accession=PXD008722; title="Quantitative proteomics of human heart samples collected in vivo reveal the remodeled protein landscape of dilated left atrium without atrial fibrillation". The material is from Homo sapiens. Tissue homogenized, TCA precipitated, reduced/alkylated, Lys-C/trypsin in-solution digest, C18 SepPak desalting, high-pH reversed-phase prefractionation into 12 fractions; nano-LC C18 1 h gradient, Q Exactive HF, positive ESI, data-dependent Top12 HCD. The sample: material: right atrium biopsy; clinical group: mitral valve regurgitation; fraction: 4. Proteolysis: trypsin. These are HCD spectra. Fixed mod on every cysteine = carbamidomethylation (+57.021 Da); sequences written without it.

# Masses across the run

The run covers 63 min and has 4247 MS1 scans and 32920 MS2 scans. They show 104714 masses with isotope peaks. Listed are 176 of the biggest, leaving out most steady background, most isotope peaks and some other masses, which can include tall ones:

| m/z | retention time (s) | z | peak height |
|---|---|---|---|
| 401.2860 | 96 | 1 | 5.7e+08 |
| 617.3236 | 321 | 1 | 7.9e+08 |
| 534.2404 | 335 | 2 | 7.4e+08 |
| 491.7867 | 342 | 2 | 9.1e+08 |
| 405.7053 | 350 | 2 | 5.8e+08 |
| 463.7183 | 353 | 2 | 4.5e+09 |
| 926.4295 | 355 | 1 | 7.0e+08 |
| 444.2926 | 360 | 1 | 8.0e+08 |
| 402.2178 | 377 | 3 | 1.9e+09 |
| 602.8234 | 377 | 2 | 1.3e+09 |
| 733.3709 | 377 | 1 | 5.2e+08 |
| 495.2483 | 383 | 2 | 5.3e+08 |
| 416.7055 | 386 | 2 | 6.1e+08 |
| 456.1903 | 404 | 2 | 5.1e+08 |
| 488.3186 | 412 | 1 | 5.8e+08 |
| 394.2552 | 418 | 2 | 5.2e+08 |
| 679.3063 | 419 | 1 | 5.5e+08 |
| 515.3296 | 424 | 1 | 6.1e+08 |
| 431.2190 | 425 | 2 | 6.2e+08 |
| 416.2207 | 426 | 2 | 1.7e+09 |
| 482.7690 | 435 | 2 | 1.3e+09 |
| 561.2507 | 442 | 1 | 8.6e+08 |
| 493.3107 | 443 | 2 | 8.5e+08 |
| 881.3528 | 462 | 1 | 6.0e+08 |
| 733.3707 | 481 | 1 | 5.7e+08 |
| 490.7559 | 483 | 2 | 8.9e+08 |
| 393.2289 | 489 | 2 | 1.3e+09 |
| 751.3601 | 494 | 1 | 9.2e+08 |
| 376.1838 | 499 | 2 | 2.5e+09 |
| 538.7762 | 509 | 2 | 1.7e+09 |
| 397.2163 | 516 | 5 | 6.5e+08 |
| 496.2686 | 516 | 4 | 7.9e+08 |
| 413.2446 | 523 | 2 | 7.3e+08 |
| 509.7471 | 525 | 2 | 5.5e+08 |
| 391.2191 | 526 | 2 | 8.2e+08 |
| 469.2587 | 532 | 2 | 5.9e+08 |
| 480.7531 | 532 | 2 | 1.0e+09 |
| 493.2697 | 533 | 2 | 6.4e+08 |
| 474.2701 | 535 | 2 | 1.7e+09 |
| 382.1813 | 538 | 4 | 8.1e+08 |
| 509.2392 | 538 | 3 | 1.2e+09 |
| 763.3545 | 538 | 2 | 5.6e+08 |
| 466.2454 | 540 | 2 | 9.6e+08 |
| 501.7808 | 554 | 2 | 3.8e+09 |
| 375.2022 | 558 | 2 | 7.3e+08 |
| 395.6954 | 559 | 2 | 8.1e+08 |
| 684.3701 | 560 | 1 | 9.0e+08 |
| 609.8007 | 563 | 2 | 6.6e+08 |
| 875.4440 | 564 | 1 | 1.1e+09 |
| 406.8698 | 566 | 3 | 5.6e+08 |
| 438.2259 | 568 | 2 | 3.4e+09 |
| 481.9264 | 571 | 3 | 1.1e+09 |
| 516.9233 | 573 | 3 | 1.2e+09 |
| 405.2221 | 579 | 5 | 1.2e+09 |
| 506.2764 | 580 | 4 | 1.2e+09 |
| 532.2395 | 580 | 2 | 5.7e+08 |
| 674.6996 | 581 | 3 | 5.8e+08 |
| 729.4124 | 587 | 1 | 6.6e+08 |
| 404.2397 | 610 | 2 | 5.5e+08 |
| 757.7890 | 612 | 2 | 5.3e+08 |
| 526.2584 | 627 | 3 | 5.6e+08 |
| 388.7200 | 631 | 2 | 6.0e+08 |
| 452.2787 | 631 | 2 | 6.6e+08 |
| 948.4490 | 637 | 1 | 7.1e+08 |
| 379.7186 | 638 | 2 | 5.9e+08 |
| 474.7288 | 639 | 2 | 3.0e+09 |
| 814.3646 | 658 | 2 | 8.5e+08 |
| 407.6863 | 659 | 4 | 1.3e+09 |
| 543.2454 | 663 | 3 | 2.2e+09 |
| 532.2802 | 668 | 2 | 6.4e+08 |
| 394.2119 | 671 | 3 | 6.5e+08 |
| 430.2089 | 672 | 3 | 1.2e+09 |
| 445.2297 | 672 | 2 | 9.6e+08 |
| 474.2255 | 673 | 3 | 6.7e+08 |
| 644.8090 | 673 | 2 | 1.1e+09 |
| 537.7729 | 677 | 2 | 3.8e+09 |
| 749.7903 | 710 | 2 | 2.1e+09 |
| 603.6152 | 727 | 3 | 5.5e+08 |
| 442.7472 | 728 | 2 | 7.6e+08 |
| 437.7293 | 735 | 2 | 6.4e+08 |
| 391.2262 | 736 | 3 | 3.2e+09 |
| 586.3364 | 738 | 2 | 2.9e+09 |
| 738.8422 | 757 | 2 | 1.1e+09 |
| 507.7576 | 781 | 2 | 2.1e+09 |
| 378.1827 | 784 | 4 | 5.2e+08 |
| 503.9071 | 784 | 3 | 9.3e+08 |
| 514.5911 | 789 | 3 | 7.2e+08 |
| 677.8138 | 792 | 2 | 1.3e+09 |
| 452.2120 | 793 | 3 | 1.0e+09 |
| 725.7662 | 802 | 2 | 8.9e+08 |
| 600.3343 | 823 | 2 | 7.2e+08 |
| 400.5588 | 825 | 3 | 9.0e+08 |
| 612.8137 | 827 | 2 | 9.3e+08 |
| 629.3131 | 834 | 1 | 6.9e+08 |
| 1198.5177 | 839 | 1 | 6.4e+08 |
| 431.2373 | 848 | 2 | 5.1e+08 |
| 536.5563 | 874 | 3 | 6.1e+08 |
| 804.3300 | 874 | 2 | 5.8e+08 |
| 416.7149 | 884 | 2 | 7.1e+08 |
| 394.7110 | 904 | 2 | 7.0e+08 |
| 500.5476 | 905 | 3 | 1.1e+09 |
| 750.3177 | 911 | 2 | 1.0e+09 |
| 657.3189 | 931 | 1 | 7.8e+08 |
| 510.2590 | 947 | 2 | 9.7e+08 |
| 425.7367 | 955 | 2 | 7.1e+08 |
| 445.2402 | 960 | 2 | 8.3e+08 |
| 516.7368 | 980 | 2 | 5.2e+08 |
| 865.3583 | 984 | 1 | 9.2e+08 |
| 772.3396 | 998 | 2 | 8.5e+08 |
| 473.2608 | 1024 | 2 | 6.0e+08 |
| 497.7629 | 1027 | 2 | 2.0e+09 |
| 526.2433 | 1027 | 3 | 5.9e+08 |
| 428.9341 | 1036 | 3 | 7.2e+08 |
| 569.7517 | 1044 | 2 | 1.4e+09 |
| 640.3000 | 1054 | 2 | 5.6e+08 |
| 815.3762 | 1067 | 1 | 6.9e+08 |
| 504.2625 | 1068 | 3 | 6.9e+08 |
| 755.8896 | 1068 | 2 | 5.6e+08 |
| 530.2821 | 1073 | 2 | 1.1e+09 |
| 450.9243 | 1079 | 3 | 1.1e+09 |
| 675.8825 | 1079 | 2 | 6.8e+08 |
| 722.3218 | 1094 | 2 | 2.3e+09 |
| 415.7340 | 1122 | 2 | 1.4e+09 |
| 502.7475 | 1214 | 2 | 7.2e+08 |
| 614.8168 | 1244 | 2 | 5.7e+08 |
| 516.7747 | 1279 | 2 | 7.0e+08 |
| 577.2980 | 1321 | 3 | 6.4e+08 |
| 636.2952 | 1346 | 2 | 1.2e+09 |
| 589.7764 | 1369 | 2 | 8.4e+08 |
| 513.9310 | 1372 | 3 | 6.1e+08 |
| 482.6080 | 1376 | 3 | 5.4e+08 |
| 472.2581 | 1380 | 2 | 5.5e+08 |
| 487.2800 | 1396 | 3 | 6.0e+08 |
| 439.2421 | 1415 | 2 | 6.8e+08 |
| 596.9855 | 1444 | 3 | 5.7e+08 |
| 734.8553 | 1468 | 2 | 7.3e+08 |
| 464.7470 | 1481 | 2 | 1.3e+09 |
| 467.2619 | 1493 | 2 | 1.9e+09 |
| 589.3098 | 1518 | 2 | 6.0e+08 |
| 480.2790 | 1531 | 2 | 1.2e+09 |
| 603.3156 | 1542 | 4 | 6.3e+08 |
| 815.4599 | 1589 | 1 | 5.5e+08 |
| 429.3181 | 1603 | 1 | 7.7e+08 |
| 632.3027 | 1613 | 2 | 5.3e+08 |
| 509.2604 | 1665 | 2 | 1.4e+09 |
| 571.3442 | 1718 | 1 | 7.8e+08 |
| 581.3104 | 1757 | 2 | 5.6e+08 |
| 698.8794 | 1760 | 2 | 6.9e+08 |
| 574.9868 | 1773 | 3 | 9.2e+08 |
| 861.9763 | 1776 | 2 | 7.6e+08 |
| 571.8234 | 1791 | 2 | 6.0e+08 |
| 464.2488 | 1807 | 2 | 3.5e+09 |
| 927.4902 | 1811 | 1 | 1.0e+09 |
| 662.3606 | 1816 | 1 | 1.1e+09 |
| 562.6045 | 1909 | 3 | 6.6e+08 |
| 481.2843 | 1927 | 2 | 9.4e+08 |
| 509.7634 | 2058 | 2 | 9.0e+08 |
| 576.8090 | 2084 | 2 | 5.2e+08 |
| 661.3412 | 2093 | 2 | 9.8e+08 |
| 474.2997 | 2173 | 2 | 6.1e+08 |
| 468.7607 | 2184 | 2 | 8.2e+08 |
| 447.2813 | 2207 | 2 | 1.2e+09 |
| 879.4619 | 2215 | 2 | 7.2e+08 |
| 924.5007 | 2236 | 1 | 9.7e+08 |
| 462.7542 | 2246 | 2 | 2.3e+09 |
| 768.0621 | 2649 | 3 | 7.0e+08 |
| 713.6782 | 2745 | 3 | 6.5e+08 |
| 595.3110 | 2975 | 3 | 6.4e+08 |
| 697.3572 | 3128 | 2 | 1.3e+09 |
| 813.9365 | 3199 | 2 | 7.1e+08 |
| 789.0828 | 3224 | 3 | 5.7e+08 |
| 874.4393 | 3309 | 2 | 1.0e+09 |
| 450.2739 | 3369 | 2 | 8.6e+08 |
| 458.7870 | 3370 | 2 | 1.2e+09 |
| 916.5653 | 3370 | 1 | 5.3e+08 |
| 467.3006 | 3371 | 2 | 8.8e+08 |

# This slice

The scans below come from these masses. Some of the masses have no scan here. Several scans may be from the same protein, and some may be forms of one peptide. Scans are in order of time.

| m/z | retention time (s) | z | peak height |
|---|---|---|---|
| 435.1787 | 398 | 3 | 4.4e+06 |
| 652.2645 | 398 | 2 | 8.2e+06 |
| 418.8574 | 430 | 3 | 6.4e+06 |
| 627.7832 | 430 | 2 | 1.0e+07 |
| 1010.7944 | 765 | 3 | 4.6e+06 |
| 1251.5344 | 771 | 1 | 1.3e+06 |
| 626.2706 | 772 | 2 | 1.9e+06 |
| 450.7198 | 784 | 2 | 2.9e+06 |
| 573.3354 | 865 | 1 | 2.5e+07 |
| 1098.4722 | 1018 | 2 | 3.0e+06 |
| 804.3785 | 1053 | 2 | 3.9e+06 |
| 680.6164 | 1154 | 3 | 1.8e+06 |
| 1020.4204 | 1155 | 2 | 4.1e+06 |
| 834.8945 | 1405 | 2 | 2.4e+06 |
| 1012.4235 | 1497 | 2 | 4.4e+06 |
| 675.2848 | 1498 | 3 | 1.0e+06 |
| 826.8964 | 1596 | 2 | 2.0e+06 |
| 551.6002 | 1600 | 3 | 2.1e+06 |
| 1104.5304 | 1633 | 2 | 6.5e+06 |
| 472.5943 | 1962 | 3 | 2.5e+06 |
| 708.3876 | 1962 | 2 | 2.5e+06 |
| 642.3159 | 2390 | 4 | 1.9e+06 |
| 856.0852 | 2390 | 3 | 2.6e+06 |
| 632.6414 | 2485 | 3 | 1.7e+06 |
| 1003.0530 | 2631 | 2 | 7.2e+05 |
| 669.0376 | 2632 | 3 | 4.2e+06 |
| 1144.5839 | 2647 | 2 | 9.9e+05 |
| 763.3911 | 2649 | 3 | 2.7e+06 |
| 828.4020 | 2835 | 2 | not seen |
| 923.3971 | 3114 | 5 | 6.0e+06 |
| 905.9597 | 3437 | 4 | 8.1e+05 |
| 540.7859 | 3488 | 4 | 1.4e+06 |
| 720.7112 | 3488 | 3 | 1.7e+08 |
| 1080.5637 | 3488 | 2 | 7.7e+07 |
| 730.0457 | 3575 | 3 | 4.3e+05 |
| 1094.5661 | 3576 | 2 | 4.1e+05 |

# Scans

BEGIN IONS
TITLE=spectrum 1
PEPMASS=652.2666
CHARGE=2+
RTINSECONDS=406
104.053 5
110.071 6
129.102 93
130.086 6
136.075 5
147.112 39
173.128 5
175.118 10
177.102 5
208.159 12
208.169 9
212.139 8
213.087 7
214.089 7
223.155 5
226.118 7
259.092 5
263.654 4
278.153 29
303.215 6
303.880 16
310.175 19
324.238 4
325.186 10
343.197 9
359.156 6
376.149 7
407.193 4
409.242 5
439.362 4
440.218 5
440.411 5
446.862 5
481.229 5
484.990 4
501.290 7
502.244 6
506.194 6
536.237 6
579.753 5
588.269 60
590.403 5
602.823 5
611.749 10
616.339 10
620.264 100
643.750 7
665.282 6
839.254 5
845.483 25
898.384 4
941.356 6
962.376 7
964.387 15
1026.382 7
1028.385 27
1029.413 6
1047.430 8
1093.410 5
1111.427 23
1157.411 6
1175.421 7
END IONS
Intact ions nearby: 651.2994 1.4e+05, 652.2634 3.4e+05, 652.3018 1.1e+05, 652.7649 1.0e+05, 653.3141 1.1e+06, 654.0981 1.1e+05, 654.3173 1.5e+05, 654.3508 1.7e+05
Assigned peaks: 147.112 is y1, 278.153 is y2, 407.193 is y3, 536.237 is y4, 665.282 is y5, 941.356 is y7, 1028.385 is y8, 1175.421 is y9, 1157.411 is b9, 129.102 is y1-H2O, 130.086 is y1-NH3, 964.387 is y8-CH4SO, 1111.427 is y9-CH4SO, 212.139 is b2-CH4SO, 962.376 is b8-CH4SO, 1093.410 is b9-CH4SO, 620.264 is p-CH4SO++, 643.750 is p-NH3++, 104.053 is M immonium
Peptide candidates:
1) KM(ox)SEM(ox)EEEMK (confidence 0.99)

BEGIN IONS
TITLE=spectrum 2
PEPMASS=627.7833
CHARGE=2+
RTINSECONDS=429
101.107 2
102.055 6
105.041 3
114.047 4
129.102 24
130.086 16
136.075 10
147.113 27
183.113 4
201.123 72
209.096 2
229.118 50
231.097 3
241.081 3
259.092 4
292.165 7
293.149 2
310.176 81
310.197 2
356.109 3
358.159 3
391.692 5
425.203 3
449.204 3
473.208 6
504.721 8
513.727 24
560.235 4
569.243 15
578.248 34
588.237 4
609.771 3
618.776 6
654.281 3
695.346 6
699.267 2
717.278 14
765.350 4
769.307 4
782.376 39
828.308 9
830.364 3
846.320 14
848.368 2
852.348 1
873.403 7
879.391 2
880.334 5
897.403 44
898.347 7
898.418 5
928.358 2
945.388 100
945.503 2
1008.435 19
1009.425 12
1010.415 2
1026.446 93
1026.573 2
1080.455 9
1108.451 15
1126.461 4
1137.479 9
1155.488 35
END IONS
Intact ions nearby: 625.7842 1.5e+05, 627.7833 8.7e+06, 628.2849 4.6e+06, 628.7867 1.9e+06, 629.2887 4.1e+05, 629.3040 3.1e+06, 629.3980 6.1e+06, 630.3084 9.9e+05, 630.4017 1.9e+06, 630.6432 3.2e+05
Assigned peaks: 147.113 is y1, 310.176 is y2, 425.203 is y3, 695.346 is y5, 782.376 is y6, 391.692 is y6++, 897.403 is y7, 449.204 is y7++, 1026.446 is y8, 513.727 is y8++, 1155.488 is y9, 578.248 is y9++, 229.118 is b2, 358.159 is b3, 830.364 is b7, 945.388 is b8, 1108.451 is b9, 129.102 is y1-H2O, 130.086 is y1-NH3, 292.165 is y2-H2O, 293.149 is y2-NH3, 765.350 is y6-NH3, 879.391 is y7-H2O, 1008.435 is y8-H2O, 1009.425 is y8-NH3, 504.721 is y8-H2O++, 1137.479 is y9-H2O, 569.243 is y9-H2O++, 928.358 is b8-NH3, 201.123 is a2, 1080.455 is a9, 618.776 is p-H2O++, 231.097 is int(EE-CO), 241.081 is int(EE-H2O), 259.092 is int(EE), 473.208 is int(DSNR), 101.107 is K immonium, 102.055 is E immonium, 136.075 is Y immonium
Peptide candidates:
1) VEEDSNRDYK (confidence 0.99)

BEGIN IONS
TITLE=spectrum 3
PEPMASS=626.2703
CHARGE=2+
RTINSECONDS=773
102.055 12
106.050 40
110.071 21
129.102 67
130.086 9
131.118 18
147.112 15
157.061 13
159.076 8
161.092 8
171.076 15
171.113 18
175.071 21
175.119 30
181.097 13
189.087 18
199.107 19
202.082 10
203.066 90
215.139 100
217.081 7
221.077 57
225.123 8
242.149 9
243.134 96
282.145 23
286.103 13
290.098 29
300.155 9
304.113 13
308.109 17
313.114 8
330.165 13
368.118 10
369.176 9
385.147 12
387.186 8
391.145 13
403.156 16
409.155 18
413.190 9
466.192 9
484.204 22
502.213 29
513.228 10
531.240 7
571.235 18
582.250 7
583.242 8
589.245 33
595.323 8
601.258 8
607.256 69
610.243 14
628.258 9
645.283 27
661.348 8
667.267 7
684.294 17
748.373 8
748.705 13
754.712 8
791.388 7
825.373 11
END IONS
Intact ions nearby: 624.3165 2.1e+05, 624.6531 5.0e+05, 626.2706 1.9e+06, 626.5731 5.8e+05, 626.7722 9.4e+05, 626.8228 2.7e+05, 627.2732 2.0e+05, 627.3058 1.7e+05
Assigned peaks: 106.050 is y1, 221.077 is y2, 308.109 is y3, 409.155 is y4, 607.256 is y6, 243.134 is b2, 330.165 is b3, 387.186 is b4, 531.240 is b6, 645.283 is b7, 203.066 is y2-H2O, 290.098 is y3-H2O, 391.145 is y4-H2O, 589.245 is y6-H2O, 225.123 is b2-H2O, 369.176 is b4-H2O, 513.228 is b6-H2O, 628.258 is b7-NH3, 825.373 is b9-H2O, 215.139 is a2, 161.092 is int(TS-CO), 171.076 is int(TS-H2O), 171.113 is int(PT-CO), 181.097 is int(PT-H2O), 189.087 is int(TS), 199.107 is int(PT), 202.082 is int(SN), 217.081 is int(ES), 282.145 is int(PTT-H2O), 286.103 is int(TSD-H2O), 300.155 is int(PTT), 304.113 is int(TSD), 502.213 is int(PTTSD), 102.055 is E immonium
Peptide candidates:
1) LESGGSNPTTSDS (confidence 0.99)

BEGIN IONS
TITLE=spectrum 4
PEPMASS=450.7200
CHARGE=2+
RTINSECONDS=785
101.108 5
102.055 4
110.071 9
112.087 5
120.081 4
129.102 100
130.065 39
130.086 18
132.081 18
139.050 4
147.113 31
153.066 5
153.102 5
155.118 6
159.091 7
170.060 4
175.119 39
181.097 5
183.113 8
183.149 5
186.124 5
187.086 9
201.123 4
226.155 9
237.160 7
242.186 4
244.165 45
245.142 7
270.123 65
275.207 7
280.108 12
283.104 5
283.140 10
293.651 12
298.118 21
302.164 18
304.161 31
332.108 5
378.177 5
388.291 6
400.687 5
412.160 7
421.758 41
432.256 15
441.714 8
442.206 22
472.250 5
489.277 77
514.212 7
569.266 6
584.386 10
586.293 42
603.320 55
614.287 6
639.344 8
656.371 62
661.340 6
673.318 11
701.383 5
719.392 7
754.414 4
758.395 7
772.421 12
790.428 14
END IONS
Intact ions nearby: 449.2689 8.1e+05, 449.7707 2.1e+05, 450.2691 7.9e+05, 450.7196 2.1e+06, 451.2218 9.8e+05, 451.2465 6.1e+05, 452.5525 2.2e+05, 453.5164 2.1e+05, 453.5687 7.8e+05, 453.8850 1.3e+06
Assigned peaks: 175.119 is y1, 304.161 is y2, 432.256 is y3, 489.277 is y4, 245.142 is y4++, 603.320 is y5, 302.164 is y5++, 298.118 is b2, 412.160 is b3, 472.250 is y4-NH3, 586.293 is y5-NH3, 293.651 is y5-NH3++, 280.108 is b2-H2O, 270.123 is a2, 441.714 is p-H2O++, 442.206 is p-NH3++, 186.124 is int(GK), 101.108 is K immonium, 102.055 is E immonium, 112.087 is R-NH3 immonium, 159.091 is W immonium
Peptide candidates:
1) (pyro)-QWNGKER (confidence 0.99)

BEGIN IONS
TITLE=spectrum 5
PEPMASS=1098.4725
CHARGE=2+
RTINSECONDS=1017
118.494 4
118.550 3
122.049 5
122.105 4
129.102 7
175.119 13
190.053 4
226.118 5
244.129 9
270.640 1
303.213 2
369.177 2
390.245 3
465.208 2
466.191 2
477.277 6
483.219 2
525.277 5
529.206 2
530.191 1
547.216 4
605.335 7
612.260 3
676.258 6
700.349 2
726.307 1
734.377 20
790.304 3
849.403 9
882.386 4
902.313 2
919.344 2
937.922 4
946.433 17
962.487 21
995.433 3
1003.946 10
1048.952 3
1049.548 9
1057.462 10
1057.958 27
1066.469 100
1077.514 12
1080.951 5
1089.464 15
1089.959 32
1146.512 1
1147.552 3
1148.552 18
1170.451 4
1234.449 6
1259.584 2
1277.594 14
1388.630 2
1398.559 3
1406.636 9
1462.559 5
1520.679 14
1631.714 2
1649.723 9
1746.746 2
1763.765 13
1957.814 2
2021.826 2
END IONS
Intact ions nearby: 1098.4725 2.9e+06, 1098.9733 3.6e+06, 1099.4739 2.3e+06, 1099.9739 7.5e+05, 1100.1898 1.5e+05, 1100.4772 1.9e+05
Assigned peaks: 175.119 is y1, 303.213 is y2, 390.245 is y3, 477.277 is y4, 605.335 is y5, 734.377 is y6, 849.403 is y7, 962.487 is y8, 1077.514 is y9, 1148.552 is y10, 1277.594 is y11, 1406.636 is y12, 1520.679 is y13, 1649.723 is y14, 1763.765 is y15, 882.386 is y15++, 946.433 is y16++, 1003.946 is y17++, 190.053 is b1, 547.216 is b4, 676.258 is b5, 790.304 is b6, 919.344 is b7, 1234.449 is b10, 1462.559 is b12, 2021.826 is b17, 1259.584 is y11-H2O, 1388.630 is y12-H2O, 1631.714 is y14-H2O, 1746.746 is y15-NH3, 937.922 is y16-NH3++, 995.433 is y17-NH3++, 369.177 is b3-CH4SO, 483.219 is b4-CH4SO, 529.206 is b4-H2O, 530.191 is b4-NH3, 612.260 is b5-CH4SO, 726.307 is b6-CH4SO, 902.313 is b7-NH3, 1170.451 is b10-CH4SO, 1398.559 is b12-CH4SO, 1957.814 is b17-CH4SO, 1066.469 is p-CH4SO++, 1089.464 is p-H2O++, 1089.959 is p-NH3++, 244.129 is int(DK)
Peptide candidates:
1) (ac)-M(ox)DKNENEEADLDEQSSKR (confidence 0.99)

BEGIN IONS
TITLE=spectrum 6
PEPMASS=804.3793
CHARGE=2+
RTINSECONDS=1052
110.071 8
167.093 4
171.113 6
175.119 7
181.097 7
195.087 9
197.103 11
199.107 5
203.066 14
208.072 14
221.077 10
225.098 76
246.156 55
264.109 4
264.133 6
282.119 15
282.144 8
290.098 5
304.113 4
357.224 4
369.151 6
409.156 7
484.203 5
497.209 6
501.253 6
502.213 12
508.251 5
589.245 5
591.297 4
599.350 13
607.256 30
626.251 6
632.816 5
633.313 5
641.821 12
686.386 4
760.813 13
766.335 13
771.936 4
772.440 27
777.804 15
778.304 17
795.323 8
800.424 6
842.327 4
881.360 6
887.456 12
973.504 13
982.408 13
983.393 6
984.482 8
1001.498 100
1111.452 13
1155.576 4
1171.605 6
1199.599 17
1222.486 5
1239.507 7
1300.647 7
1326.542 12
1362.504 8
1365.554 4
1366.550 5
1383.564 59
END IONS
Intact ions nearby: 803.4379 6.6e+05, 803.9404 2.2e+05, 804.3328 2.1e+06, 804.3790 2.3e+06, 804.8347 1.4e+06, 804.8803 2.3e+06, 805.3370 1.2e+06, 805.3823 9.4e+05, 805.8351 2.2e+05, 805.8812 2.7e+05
Relative to scan 3, the neutral mass is about 356.22 Da heavier. The peaks in common include that scan's y2, y4 and y6. Moved by the same mass: that scan's b2 to 599.350 (b5 here), b3 to 686.386 (b6 here), b6 to 887.456 (b9 here), b7 to 1001.498 (b10 here).
Assigned peaks: 221.077 is y2, 409.156 is y4, 607.256 is y6, 357.224 is b3, 599.350 is b5, 686.386 is b6, 800.424 is b8, 887.456 is b9, 1001.498 is b10, 501.253 is b10++, 1199.599 is b12, 1300.647 is b13, 203.066 is y2-H2O, 290.098 is y3-H2O, 589.245 is y6-H2O, 591.297 is b12-H2O++, 641.821 is b13-H2O++, 973.504 is a10, 1171.605 is a12, 304.113 is int(TSD), 502.213 is int(PTTSD)
Peptide candidates:
1) LSRLESGGSNPTTSDS (confidence 0.99)

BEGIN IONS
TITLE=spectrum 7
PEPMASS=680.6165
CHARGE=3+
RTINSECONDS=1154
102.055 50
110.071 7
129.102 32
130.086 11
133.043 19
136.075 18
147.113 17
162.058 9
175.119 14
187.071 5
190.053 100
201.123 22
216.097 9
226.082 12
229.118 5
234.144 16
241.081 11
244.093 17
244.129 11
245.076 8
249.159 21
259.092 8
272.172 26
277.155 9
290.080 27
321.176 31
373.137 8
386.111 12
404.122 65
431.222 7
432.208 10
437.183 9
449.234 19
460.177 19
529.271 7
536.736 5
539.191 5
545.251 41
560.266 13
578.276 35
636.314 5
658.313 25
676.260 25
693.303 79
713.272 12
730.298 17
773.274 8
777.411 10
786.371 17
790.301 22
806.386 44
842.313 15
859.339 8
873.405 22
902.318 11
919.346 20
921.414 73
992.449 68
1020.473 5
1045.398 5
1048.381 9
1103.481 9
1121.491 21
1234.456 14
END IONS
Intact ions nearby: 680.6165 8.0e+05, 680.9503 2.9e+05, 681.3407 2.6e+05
Compared with scan 5, this peptide measures about 156.10 Da lighter. Recurring here: that scan's b1, b5, b6, b7 and b10. Moved by the same mass: scan 5's y2 to 147.113 (y1 here), y3 to 234.144 (y2 here), y4 to 321.176 (y3 here), y5 to 449.234 (y4 here), y6 to 578.276 (y5 here).
Assigned peaks: 147.113 is y1, 234.144 is y2, 321.176 is y3, 449.234 is y4, 578.276 is y5, 693.303 is y6, 806.386 is y7, 921.414 is y8, 992.449 is y9, 1121.491 is y10, 190.053 is b1, 676.260 is b5, 790.301 is b6, 919.346 is b7, 460.177 is b7++, 1048.381 is b8, 1234.456 is b10, 129.102 is y1-H2O, 130.086 is y1-NH3, 431.222 is y4-H2O, 432.208 is y4-NH3, 560.266 is y5-H2O, 1103.481 is y10-H2O, 241.081 is b2-CH4SO, 773.274 is b6-NH3, 902.318 is b7-NH3, 162.058 is a1, 187.071 is int(AD), 201.123 is int(DL-CO), 216.097 is int(QS), 226.082 is int(NE-H2O), 229.118 is int(DL), 244.093 is int(NE), 244.129 is int(DK), 245.076 is int(DE), 259.092 is int(EE), 373.137 is int(ENE), 102.055 is E immonium
Peptide candidates:
1) (ac)-M(ox)DKNENEEADLDEQSSK (confidence 0.99)

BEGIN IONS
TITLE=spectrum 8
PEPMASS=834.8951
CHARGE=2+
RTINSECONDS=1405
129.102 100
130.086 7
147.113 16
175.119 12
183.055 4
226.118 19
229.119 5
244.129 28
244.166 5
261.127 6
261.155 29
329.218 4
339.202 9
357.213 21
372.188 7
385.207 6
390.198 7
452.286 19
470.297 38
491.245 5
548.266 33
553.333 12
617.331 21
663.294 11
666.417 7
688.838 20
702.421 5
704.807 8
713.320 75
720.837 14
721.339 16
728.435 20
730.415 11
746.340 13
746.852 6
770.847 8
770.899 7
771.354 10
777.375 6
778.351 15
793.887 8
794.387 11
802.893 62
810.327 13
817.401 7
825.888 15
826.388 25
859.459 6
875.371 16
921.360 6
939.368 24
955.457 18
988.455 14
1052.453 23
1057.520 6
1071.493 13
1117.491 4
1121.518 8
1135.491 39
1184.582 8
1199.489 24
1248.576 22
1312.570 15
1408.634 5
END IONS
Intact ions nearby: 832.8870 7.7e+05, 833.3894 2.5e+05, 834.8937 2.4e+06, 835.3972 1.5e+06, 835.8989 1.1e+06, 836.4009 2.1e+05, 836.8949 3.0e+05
Assigned peaks: 147.113 is y1, 261.155 is y2, 390.198 is y3, 491.245 is y4, 548.266 is y5, 663.294 is y6, 810.327 is y7, 939.368 is y8, 1052.453 is y9, 1199.489 is y10, 1312.570 is y11, 720.837 is y12++, 778.351 is y13++, 229.119 is b2, 357.213 is b3, 470.297 is b4, 617.331 is b5, 730.415 is b6, 859.459 is b7, 1121.518 is b9, 1408.634 is b12, 129.102 is y1-H2O, 130.086 is y1-NH3, 244.129 is y2-NH3, 372.188 is y3-H2O, 875.371 is y8-CH4SO, 921.360 is y8-H2O, 988.455 is y9-CH4SO, 1135.491 is y10-CH4SO, 1248.576 is y11-CH4SO, 688.838 is y12-CH4SO++, 339.202 is b3-H2O, 452.286 is b4-H2O, 553.333 is b5-CH4SO, 666.417 is b6-CH4SO, 1057.520 is b9-CH4SO, 329.218 is a3, 702.421 is a6, 802.893 is p-CH4SO++, 825.888 is p-H2O++, 261.127 is int(LM(ox)), 721.339 is y12++ M+1, 826.388 is p-H2O++ M+1
Peptide candidates:
1) IDKLM(ox)IEM(ox)DGTENK (confidence 0.99)

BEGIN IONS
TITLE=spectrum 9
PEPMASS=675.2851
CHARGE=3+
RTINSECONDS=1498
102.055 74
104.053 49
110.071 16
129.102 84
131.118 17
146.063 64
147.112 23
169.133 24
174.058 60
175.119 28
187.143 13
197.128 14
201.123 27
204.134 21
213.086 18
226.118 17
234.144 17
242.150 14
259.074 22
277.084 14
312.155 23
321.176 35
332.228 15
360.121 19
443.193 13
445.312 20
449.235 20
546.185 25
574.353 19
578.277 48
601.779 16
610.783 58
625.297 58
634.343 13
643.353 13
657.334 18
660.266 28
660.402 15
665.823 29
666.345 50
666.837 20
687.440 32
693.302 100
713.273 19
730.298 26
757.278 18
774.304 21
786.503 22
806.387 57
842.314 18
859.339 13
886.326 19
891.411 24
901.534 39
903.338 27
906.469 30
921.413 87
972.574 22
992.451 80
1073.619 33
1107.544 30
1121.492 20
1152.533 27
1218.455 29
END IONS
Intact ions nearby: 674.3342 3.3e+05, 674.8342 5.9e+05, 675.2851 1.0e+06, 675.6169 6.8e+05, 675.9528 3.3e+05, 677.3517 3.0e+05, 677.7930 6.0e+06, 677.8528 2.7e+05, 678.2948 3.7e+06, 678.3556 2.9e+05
Relative to scan 7, this peptide measures about 15.99 Da lighter. Shared peaks include that scan's y3, y4, y5, y6, y7, y8, y9 and y10. Shifted by that mass: that scan's b1 to 174.058, b5 to 660.266, b6 to 774.304, b10 to 1218.455.
Assigned peaks: 147.112 is y1, 234.144 is y2, 321.176 is y3, 449.235 is y4, 578.277 is y5, 693.302 is y6, 806.387 is y7, 921.413 is y8, 992.451 is y9, 1121.492 is y10, 174.058 is b1, 660.266 is b5, 774.304 is b6, 1218.455 is b10, 129.102 is y1-H2O, 757.278 is b6-NH3, 886.326 is b7-NH3, 146.063 is a1, 102.055 is E immonium, 104.053 is M immonium
Peptide candidates:
1) (ac)-MDKNENEEADLDEQSSK (confidence 0.99)

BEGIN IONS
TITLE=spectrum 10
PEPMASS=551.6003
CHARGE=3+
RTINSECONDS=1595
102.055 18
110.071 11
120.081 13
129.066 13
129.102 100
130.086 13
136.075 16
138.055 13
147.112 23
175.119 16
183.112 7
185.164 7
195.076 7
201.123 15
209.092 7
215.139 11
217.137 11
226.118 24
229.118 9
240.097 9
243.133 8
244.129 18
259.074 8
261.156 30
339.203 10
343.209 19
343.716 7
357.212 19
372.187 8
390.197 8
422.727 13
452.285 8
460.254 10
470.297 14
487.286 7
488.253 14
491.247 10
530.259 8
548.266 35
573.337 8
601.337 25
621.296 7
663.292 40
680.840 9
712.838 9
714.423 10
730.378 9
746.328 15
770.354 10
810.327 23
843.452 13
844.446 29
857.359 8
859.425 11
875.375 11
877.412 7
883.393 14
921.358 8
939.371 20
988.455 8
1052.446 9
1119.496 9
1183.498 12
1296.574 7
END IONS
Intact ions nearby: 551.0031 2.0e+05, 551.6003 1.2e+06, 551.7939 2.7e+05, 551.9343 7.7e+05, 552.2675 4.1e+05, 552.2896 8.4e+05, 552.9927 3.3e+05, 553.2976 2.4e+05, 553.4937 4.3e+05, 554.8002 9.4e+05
Against scan 8, the neutral mass is about 16.00 Da lighter. The peaks in common include scan 8's y2, y3, y4, y5, y6, y7, y8 and y9. Moved by the same mass, divided by the ion's charge: that scan's b5 to 601.337, b6 to 714.423, y10 to 1183.498, y11 to 1296.574, y12++ to 712.838.
Assigned peaks: 147.112 is y1, 261.156 is y2, 390.197 is y3, 491.247 is y4, 548.266 is y5, 663.292 is y6, 810.327 is y7, 939.371 is y8, 1052.446 is y9, 1183.498 is y10, 1296.574 is y11, 712.838 is y12++, 770.354 is y13++, 229.118 is b2, 357.212 is b3, 470.297 is b4, 601.337 is b5, 714.423 is b6, 129.102 is y1-H2O, 130.086 is y1-NH3, 244.129 is y2-NH3, 372.187 is y3-H2O, 530.259 is y5-H2O, 746.328 is y7-CH4SO, 875.375 is y8-CH4SO, 921.358 is y8-H2O, 988.455 is y9-CH4SO, 1119.496 is y10-CH4SO, 680.840 is y12-CH4SO++, 339.203 is b3-H2O, 452.285 is b4-H2O, 201.123 is a2, 215.139 is int(IE-CO), 243.133 is int(IE), 488.253 is int(DKLM), 102.055 is E immonium
Peptide candidates:
1) IDKLMIEM(ox)DGTENK (confidence 0.99)

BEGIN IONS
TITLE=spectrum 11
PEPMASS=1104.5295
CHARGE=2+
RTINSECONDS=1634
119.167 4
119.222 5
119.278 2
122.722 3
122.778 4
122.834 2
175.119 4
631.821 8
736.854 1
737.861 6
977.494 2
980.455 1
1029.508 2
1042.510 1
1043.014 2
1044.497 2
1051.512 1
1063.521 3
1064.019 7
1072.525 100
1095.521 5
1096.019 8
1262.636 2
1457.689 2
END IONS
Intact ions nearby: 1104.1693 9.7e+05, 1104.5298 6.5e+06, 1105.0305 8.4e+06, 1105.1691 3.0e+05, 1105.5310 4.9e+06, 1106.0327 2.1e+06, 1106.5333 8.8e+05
Assigned peaks: 175.119 is y1, 977.494 is y8, 1262.636 is y10, 631.821 is y10++, 737.861 is y12++, 1457.689 is y12-NH3, 1072.525 is p-CH4SO++, 1095.521 is p-H2O++, 1096.019 is p-NH3++
Peptide candidates:
1) IVSSAM(ox)EPDREYHFGQAVR (confidence 0.60)

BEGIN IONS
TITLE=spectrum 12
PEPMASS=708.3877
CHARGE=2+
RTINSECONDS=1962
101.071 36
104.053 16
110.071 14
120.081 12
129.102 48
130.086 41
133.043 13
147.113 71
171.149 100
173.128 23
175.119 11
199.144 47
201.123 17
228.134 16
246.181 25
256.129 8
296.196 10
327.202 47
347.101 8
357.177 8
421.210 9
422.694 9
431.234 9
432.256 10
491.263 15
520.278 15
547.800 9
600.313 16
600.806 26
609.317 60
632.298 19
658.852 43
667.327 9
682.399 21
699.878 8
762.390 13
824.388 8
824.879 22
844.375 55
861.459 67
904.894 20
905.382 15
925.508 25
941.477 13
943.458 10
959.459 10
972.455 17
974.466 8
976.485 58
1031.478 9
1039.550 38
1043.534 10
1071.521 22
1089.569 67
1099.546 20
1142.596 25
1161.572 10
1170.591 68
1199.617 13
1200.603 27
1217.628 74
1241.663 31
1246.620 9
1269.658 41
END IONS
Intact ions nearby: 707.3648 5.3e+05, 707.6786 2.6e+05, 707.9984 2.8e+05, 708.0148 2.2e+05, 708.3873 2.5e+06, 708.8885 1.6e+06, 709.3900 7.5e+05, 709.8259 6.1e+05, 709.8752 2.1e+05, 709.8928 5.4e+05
Assigned peaks: 147.113 is y1, 246.181 is y2, 491.263 is y4, 762.390 is y6, 861.459 is y7, 431.234 is y7++, 976.485 is y8, 1089.569 is y9, 1217.628 is y10, 609.317 is y10++, 658.852 is y11++, 199.144 is b2, 327.202 is b3, 925.508 is b8, 1039.550 is b9, 520.278 is b9++, 1170.591 is b10, 1269.658 is b11, 129.102 is y1-H2O, 130.086 is y1-NH3, 959.459 is y8-NH3, 1199.617 is y10-H2O, 1200.603 is y10-NH3, 600.313 is y10-H2O++, 600.806 is y10-NH3++, 171.149 is a2, 1142.596 is a10, 1241.663 is a11, 699.878 is p-NH3++, 228.134 is int(VQ), 357.177 is int(QLD), 101.071 is Q immonium, 104.053 is M immonium
Peptide candidates:
1) VVQLDVRDNMVK (confidence 0.99)
Probable second peptide in the scan: LSLCGEESFGTGSDHIREK, charge 3, m/z 708.00; its peaks: 201.123 is b2, 432.256 is y3, 682.399 is y5, 941.477 is y8, 1099.546 is y10, 1246.620 is y11

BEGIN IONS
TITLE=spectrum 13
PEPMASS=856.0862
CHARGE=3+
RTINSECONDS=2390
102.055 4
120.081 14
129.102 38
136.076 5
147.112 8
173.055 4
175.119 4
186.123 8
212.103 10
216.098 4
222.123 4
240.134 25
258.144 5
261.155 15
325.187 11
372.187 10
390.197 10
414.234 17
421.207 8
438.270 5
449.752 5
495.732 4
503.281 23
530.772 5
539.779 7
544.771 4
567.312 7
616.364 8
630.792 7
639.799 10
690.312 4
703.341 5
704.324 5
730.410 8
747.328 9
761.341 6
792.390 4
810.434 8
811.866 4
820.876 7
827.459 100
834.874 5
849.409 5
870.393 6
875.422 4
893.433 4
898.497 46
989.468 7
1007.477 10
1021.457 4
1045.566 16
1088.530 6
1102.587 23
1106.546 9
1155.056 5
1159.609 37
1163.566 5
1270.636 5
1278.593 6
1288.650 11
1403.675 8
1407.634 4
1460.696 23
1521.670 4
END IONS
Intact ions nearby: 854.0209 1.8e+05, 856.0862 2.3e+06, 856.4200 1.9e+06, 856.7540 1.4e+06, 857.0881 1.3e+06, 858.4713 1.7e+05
Assigned peaks: 147.112 is y1, 261.155 is y2, 390.197 is y3, 503.281 is y4, 616.364 is y5, 730.410 is y6, 827.459 is y7, 414.234 is y7++, 898.497 is y8, 449.752 is y8++, 1045.566 is y9, 1102.587 is y10, 1159.609 is y11, 1288.650 is y12, 1403.675 is y13, 1460.696 is y14, 1155.056 is y22++, 258.144 is b2, 421.207 is b3, 792.390 is b7, 893.433 is b8, 1007.477 is b9, 1106.546 is b10, 1163.566 is b11, 1278.593 is b12, 639.799 is b12++, 1407.634 is b13, 704.324 is b13++, 1521.670 is b15, 761.341 is b15++, 834.874 is b16++, 870.393 is b17++, 129.102 is y1-H2O, 372.187 is y3-H2O, 810.434 is y7-NH3, 1270.636 is y12-H2O, 240.134 is b2-H2O, 703.341 is b6-H2O, 875.422 is b8-H2O, 989.468 is b9-H2O, 495.732 is b9-NH3++, 1088.530 is b10-H2O, 544.771 is b10-H2O++, 630.792 is b12-H2O++, 102.055 is a1, 173.055 is int(GD), 186.123 is int(GK), 212.103 is int(PN), 216.098 is int(TN), 325.187 is int(PNI), 438.270 is int(PNIL), 567.312 is int(PNILE), 120.081 is F immonium, 136.076 is Y immonium
Peptide candidates:
1) EKYGKDATNVGDEGGFAPNILENK (confidence 0.99)

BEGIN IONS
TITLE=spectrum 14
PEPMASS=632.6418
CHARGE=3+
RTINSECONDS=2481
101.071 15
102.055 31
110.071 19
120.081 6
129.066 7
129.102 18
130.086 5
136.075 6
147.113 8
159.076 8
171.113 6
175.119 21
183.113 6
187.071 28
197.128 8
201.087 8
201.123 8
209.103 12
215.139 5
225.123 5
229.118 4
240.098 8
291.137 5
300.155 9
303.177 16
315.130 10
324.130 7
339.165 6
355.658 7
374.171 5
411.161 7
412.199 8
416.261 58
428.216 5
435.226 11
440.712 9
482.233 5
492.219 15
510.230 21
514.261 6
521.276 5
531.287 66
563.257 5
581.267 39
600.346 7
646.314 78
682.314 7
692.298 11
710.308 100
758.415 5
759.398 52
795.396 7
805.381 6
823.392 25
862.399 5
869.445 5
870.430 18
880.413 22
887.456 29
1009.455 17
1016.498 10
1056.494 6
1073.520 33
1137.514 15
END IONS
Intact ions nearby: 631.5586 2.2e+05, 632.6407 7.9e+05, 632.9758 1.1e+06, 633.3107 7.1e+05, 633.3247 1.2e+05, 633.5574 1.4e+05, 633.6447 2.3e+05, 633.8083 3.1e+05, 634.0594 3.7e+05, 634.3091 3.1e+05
Assigned peaks: 175.119 is y1, 303.177 is y2, 416.261 is y3, 531.287 is y4, 646.314 is y5, 759.398 is y6, 887.456 is y7, 1016.498 is y8, 1073.520 is y9, 209.103 is b2, 324.130 is b3, 411.161 is b4, 510.230 is b5, 581.267 is b6, 291.137 is b6++, 710.308 is b7, 355.658 is b7++, 823.392 is b8, 412.199 is b8++, 880.413 is b9, 440.712 is b9++, 1009.455 is b10, 1137.514 is b11, 514.261 is y4-NH3, 869.445 is y7-H2O, 870.430 is y7-NH3, 435.226 is y7-H2O++, 1056.494 is y9-NH3, 492.219 is b5-H2O, 563.257 is b6-H2O, 692.298 is b7-H2O, 805.381 is b8-H2O, 862.399 is b9-H2O, 482.233 is a5, 682.314 is a7, 795.396 is a8, 159.076 is int(AD-CO), 171.113 is int(VA), 187.071 is int(AD), 201.087 is int(AE), 201.123 is int(ID-CO), 229.118 is int(ID), 300.155 is int(VAE), 315.130 is int(GEQ), 428.216 is int(LGEQ), 101.071 is Q immonium, 102.055 is E immonium, 110.071 is H immonium
Peptide candidates:
1) HADSVAELGEQIDS(fo)LQR (confidence 0.90)

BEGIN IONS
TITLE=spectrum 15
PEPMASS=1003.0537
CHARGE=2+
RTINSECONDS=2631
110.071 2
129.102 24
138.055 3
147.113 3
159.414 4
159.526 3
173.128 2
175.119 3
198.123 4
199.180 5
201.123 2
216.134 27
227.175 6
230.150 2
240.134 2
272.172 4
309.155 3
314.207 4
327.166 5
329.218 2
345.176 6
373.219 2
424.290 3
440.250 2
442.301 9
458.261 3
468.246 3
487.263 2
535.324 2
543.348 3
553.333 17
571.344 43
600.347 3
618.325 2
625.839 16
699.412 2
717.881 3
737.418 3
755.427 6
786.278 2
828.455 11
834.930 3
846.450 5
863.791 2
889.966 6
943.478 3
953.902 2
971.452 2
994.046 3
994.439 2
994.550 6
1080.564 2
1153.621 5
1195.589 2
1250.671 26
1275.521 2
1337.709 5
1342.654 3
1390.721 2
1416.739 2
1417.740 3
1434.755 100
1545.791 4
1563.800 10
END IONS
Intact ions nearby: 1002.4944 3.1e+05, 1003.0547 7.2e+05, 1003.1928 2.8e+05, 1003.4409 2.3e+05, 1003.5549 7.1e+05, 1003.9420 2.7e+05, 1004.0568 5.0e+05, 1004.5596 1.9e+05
Assigned peaks: 175.119 is y1, 272.172 is y2, 373.219 is y3, 487.263 is y4, 600.347 is y5, 699.412 is y6, 828.455 is y7, 943.478 is y8, 1153.621 is y10, 1250.671 is y11, 625.839 is y11++, 1337.709 is y12, 1434.755 is y13, 717.881 is y13++, 1563.800 is y14, 846.450 is y15++, 889.966 is y16++, 227.175 is b2, 314.207 is b3, 442.301 is b4, 571.344 is b5, 755.427 is b7, 1416.739 is y13-H2O, 1417.740 is y13-NH3, 1545.791 is y14-H2O, 424.290 is b4-H2O, 553.333 is b5-H2O, 737.418 is b7-H2O, 199.180 is a2, 543.348 is a5, 994.046 is p-H2O++, 173.128 is int(LS-CO), 198.123 is int(SK-H2O), 201.123 is int(LS), 216.134 is int(SK), 327.166 is int(SKE-H2O), 329.218 is int(LSK), 345.176 is int(SKE), 458.261 is int(LSKE), 994.550 is p-H2O++ M+1
Peptide candidates:
1) LLSKEPSPPIDEVINTPR (confidence 0.99)

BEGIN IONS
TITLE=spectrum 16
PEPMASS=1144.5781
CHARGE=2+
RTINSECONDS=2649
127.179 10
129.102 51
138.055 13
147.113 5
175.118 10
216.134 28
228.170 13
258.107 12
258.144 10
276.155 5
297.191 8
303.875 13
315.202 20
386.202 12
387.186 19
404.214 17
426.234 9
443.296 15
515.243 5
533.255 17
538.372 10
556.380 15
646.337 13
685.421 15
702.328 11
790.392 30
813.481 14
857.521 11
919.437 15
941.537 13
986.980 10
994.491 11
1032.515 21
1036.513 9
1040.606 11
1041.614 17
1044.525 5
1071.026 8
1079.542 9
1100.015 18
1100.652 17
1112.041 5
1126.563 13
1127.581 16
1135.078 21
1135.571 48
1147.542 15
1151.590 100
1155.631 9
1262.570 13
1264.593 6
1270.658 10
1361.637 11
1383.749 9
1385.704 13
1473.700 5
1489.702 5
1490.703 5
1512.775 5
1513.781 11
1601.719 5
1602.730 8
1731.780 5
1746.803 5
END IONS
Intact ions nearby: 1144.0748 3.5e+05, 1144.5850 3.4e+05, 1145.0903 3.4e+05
Assigned peaks: 147.113 is y1, 276.155 is y2, 404.214 is y3, 533.255 is y4, 646.337 is y5, 790.392 is y7, 919.437 is y8, 1032.515 is y9, 1147.542 is y10, 1262.570 is y11, 1361.637 is y12, 1489.702 is y13, 1746.803 is y15, 994.491 is y17++, 129.102 is y1-H2O, 258.144 is y2-H2O, 386.202 is y3-H2O, 387.186 is y3-NH3, 515.243 is y4-H2O, 1036.513 is y18-NH3++, 1135.571 is p-H2O++, 1490.703 is y13 M+1
Peptide candidates:
1) AKTKLEQQVDDLEGSLEQEK (confidence 0.90)

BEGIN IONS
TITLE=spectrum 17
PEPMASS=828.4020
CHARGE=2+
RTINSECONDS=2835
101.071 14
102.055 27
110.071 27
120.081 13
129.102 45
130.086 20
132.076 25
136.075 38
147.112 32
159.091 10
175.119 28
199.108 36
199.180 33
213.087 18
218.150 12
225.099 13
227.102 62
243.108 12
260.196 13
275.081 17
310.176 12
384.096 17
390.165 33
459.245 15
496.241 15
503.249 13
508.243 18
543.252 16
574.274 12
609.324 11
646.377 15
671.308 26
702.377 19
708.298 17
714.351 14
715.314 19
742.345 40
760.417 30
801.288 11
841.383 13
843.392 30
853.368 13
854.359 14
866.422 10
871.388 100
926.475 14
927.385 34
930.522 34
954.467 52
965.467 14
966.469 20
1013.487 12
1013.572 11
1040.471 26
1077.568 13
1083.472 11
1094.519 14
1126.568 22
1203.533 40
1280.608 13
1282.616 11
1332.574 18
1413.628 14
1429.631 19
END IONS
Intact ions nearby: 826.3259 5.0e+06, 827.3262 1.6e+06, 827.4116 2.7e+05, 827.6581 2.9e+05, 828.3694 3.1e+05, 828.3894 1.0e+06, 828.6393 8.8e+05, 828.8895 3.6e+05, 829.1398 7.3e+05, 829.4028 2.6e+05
Assigned peaks: 147.112 is y1, 508.243 is y4, 927.385 is y7, 1040.471 is y8, 1203.533 is y9, 1332.574 is y10, 1429.631 is y11, 715.314 is y11++, 129.102 is y1-H2O, 130.086 is y1-NH3, 390.165 is y3-NH3, 708.298 is y5-H2O, 199.180 is a2, 503.249 is int(LPEY), 102.055 is E immonium, 136.075 is Y immonium, 159.091 is W immonium
Peptide candidates:
1) ILPEYLSNW(diox)TMEK (confidence 0.85)

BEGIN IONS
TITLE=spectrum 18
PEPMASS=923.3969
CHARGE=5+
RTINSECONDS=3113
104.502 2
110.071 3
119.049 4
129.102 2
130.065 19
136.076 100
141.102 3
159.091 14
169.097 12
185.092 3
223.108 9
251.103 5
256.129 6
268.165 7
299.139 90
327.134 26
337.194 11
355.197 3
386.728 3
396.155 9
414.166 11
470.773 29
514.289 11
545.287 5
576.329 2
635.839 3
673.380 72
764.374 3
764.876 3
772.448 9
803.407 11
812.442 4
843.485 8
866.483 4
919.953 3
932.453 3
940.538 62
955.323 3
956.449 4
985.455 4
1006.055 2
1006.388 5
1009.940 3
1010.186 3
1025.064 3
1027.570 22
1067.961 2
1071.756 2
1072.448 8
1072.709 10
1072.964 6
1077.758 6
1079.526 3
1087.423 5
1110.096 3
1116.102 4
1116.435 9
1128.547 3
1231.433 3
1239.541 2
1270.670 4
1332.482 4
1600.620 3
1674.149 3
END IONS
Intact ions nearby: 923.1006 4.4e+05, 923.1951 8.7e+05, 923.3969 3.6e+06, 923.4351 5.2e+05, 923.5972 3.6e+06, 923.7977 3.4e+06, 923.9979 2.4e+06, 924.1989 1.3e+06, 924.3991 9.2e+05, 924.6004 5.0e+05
Assigned peaks: 576.329 is y4, 673.380 is y5, 337.194 is y5++, 772.448 is y6, 386.728 is y6++, 843.485 is y7, 940.538 is y8, 470.773 is y8++, 1027.570 is y9, 514.289 is y9++, 1270.670 is y11, 635.839 is y11++, 956.449 is y16++, 985.455 is y25+++, 327.134 is b2, 414.166 is b3, 129.102 is y1-H2O, 396.155 is b3-H2O, 299.139 is a2, 141.102 is int(PA-CO), 169.097 is int(PA), 185.092 is int(PS), 223.108 is int(YS-CO), 251.103 is int(YS), 256.129 is int(SPA), 268.165 is int(PAV), 355.197 is int(SPAV), 110.071 is H immonium, 136.076 is Y immonium, 159.091 is W immonium
Peptide candidates:
1) YYSYYCDEHFETPSGSYWDHIHCTQDGWSPAVPCLRK via the M+1 peak (confidence 0.90)

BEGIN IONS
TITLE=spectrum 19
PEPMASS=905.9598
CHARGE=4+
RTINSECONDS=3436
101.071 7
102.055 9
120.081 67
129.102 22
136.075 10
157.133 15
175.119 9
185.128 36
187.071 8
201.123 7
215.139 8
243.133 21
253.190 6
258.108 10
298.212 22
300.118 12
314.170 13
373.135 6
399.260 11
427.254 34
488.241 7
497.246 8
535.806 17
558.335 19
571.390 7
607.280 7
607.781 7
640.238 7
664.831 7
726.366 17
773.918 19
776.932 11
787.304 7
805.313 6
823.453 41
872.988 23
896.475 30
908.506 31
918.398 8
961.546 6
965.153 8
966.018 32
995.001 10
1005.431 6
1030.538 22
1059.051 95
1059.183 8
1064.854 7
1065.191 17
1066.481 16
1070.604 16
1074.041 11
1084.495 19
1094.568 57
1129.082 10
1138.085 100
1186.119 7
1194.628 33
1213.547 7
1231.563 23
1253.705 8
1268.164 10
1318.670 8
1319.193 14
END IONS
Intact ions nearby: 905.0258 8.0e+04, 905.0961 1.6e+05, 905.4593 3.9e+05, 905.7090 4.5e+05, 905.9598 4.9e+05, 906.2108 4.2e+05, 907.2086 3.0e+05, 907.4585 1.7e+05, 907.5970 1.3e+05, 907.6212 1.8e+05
Assigned peaks: 558.335 is y5, 1070.604 is y9, 535.806 is y9++, 773.918 is y13++, 823.453 is y14++, 872.988 is y15++, 908.506 is y16++, 966.018 is y17++, 1030.538 is y18++, 1059.051 is y19++, 1094.568 is y20++, 1138.085 is y21++, 1194.628 is y22++, 1268.164 is y23++, 965.153 is y26+++, 1064.854 is y29+++, 185.128 is b2, 298.212 is b3, 427.254 is b4, 726.366 is b7, 1084.495 is b10, 1231.563 is b11, 129.102 is y1-H2O, 1129.082 is y21-H2O++, 1186.119 is y22-NH3++, 1066.481 is b10-H2O, 1213.547 is b11-H2O, 157.133 is a2, 399.260 is a4, 187.071 is int(GE), 201.123 is int(LS), 215.139 is int(TI), 243.133 is int(LE), 258.108 is int(AGE), 300.118 is int(PDS), 314.170 is int(ALE), 373.135 is int(AGED), 497.246 is int(QDRP), 101.071 is Q immonium, 102.055 is E immonium, 120.081 is F immonium, 1065.191 is y29+++ M+1
Peptide candidates:
1) LALEPDSPCTFLSAGEDAVVFTIDLRQDRPASK via the M+2 peak (confidence 0.99)

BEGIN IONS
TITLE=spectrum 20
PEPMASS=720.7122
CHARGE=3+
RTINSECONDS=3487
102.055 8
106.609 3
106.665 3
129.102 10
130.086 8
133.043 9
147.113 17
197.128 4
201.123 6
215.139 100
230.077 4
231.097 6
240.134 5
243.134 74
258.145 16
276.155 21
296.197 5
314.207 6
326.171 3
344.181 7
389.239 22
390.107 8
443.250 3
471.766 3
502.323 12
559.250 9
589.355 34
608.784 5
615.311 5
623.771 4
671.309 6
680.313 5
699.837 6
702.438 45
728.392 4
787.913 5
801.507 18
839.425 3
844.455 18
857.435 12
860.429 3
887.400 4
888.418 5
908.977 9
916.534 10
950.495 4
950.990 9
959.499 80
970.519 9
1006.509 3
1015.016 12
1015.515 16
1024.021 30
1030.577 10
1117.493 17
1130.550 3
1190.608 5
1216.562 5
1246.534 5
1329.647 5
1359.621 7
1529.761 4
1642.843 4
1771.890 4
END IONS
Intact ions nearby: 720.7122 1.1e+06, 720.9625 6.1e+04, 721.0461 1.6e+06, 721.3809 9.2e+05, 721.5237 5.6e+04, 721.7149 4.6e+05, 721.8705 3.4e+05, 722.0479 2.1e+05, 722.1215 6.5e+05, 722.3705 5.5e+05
Assigned peaks: 147.113 is y1, 276.155 is y2, 389.239 is y3, 502.323 is y4, 589.355 is y5, 702.438 is y6, 801.507 is y7, 916.534 is y8, 1030.577 is y9, 1190.608 is y10, 787.913 is y13++, 844.455 is y14++, 908.977 is y15++, 959.499 is y16++, 1024.021 is y17++, 243.134 is b2, 344.181 is b3, 857.435 is b7, 970.519 is b8, 1130.550 is b9, 1359.621 is b11, 680.313 is b11++, 1771.890 is b15, 129.102 is y1-H2O, 130.086 is y1-NH3, 258.145 is y2-H2O, 950.495 is y16-H2O++, 950.990 is y16-NH3++, 1015.016 is y17-H2O++, 1015.515 is y17-NH3++, 326.171 is b3-H2O, 839.425 is b7-H2O, 671.309 is b11-H2O++, 215.139 is a2, 201.123 is int(LS), 230.077 is int(ND), 231.097 is int(ET), 296.197 is int(LSL-H2O), 314.207 is int(LSL), 390.107 is int(CND), 443.250 is int(SLLE), 102.055 is E immonium, 133.043 is C(cam) immonium
Peptide candidates:
1) IETELRDICNDVLSLLEK (confidence 0.99)

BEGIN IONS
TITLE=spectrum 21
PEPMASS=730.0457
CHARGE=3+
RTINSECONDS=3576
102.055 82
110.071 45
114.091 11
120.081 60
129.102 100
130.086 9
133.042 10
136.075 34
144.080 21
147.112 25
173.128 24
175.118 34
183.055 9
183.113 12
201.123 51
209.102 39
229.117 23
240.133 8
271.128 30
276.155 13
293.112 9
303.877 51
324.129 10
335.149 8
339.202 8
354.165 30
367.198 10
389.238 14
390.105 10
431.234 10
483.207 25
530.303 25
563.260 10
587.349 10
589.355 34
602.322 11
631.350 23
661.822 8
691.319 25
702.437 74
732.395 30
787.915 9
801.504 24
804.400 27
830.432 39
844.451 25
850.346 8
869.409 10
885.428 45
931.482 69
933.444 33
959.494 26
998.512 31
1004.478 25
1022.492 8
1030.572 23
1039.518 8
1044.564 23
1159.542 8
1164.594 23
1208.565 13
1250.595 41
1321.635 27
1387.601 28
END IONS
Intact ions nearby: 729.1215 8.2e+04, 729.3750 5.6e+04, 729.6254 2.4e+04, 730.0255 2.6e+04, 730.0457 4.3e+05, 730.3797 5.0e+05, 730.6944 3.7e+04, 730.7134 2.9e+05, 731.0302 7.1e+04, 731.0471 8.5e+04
Compared with scan 20, this peptide measures about 28.00 Da heavier. Shared peaks include that scan's y3, y5, y6, y7, y9, y13++, y14++ and y16++. Moved by the same mass: scan 20's b2 to 271.128, b7 to 885.428, b8 to 998.512, b11 to 1387.601.
Assigned peaks: 147.112 is y1, 276.155 is y2, 389.238 is y3, 589.355 is y5, 702.437 is y6, 801.504 is y7, 1030.572 is y9, 787.915 is y13++, 844.451 is y14++, 959.494 is y16++, 271.128 is b2, 885.428 is b7, 998.512 is b8, 1387.601 is b11, 129.102 is y1-H2O, 130.086 is y1-NH3, 354.165 is b3-H2O, 483.207 is b4-H2O, 114.091 is a1, 390.105 is int(CND), 102.055 is E immonium, 133.042 is C(cam) immonium
Peptide candidates:
1) (fo)-IETELRDICNDVLSLLEK (confidence 0.85)

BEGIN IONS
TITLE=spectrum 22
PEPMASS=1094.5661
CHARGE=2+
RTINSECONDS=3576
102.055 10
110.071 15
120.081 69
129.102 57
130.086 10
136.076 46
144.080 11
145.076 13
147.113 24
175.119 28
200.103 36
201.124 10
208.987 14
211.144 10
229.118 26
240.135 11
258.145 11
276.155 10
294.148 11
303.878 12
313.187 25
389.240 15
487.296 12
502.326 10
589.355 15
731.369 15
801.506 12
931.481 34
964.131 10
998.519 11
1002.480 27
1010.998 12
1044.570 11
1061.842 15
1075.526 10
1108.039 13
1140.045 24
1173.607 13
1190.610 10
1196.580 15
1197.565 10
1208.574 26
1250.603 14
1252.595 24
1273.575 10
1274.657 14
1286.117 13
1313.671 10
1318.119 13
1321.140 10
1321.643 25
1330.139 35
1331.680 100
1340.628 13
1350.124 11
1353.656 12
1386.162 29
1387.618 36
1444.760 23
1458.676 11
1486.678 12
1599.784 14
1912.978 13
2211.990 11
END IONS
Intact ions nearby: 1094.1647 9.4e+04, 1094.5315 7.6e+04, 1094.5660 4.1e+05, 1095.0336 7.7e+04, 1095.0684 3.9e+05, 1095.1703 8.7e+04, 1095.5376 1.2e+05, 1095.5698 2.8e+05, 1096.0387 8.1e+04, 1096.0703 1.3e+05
Assigned peaks: 147.113 is y1, 276.155 is y2, 389.240 is y3, 502.326 is y4, 589.355 is y5, 801.506 is y7, 1190.610 is y10, 998.519 is b8, 1387.618 is b11, 1486.678 is b12, 1599.784 is b13, 1912.978 is b16, 129.102 is y1-H2O, 130.086 is y1-NH3, 258.145 is y2-H2O, 102.055 is E immonium
Peptide candidates:
1) (fo)-IETELRDICNDVLSLLEK (confidence 0.35)

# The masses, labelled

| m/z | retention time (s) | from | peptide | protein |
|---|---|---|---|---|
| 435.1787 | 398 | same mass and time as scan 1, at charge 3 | KM(ox)SEM(ox)EEEMK | PPP1R12B |
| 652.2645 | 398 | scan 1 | KM(ox)SEM(ox)EEEMK | PPP1R12B |
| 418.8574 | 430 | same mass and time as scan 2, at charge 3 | VEEDSNRDYK | PPP1R12B |
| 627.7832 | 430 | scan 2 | VEEDSNRDYK | PPP1R12B |
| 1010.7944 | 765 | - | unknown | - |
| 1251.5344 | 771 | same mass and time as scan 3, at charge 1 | LESGGSNPTTSDS | PPP1R12B |
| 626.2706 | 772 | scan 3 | LESGGSNPTTSDS | PPP1R12B |
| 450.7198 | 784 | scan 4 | (pyro)-QWNGKER | AIFM1 |
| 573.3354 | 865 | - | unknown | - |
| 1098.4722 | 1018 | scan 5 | (ac)-M(ox)DKNENEEADLDEQSSKR | PPP1R12B |
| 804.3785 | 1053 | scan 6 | LSRLESGGSNPTTSDS | PPP1R12B |
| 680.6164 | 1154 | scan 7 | (ac)-M(ox)DKNENEEADLDEQSSK | PPP1R12B |
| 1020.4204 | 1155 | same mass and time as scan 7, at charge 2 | (ac)-M(ox)DKNENEEADLDEQSSK | PPP1R12B |
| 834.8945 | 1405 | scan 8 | IDKLM(ox)IEM(ox)DGTENK | ENO1 |
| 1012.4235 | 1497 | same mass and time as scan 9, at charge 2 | (ac)-MDKNENEEADLDEQSSK | PPP1R12B |
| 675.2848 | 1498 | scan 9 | (ac)-MDKNENEEADLDEQSSK | PPP1R12B |
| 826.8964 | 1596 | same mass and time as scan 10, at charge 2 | IDKLMIEM(ox)DGTENK | ENO1 |
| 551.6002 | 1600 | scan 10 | IDKLMIEM(ox)DGTENK | ENO1 |
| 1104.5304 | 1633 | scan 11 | IVSSAM(ox)EPDREYHFGQAVR (uncertain) | CFH, if the peptide is right |
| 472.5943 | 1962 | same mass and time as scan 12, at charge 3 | VVQLDVRDNMVK | AIFM1 |
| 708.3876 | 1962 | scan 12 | VVQLDVRDNMVK | AIFM1 |
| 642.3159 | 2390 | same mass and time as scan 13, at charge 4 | EKYGKDATNVGDEGGFAPNILENK | ENO1 |
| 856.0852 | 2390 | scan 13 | EKYGKDATNVGDEGGFAPNILENK | ENO1 |
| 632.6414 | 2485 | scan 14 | HADSVAELGEQIDS(fo)LQR | MYH4 |
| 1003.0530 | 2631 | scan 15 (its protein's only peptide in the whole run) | LLSKEPSPPIDEVINTPR | KPNA6 (rests on one peptide) |
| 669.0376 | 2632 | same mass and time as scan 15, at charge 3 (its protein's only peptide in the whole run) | LLSKEPSPPIDEVINTPR | KPNA6 (rests on one peptide) |
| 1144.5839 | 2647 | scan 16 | AKTKLEQQVDDLEGSLEQEK | MYH4 (or a close relative) |
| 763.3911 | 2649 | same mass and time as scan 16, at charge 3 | AKTKLEQQVDDLEGSLEQEK | MYH4 (or a close relative) |
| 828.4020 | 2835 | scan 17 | ILPEYLSNW(diox)TMEK | AIFM1 |
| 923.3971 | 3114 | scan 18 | YYSYYCDEHFETPSGSYWDHIHCTQDGWSPAVPCLRK via the M+1 peak | CFH |
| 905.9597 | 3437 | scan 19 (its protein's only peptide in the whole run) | LALEPDSPCTFLSAGEDAVVFTIDLRQDRPASK via the M+2 peak | DCAF8 (rests on one peptide) |
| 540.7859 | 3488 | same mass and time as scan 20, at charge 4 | IETELRDICNDVLSLLEK | YWHAZ |
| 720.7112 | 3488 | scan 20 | IETELRDICNDVLSLLEK | YWHAZ |
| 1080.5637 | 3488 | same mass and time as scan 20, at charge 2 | IETELRDICNDVLSLLEK | YWHAZ |
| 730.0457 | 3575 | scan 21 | (fo)-IETELRDICNDVLSLLEK | YWHAZ |
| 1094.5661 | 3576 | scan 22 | (fo)-IETELRDICNDVLSLLEK (only a guess) | YWHAZ, if the peptide is right |

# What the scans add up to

- Scans 1, 2, 3, 5, 6, 7 and 9: 6 peptides of Protein phosphatase 1 regulatory subunit 12B (PPP1R12B, O60237). These scans cover residues 775-792, 834-849, 874-883 and 945-954 of its 982 residues.
- Scans 4, 12 and 17: 3 peptides of Apoptosis-inducing factor 1, mitochondrial (AIFM1, O95831). These scans cover residues 195-201, 233-244 and 343-355 of its 613 residues.
- Scans 8, 10 and 13: 2 peptides of Alpha-enolase (ENO1, P06733). These scans cover residues 90-103 and 198-221 of its 434 residues.
- Scans 14 and 16: 2 peptides of Myosin-4 (MYH4, Q9Y623). These scans cover residues 1027-1046 and 1200-1216 of its 1939 residues. 1 of the peptides could also come from a close relative.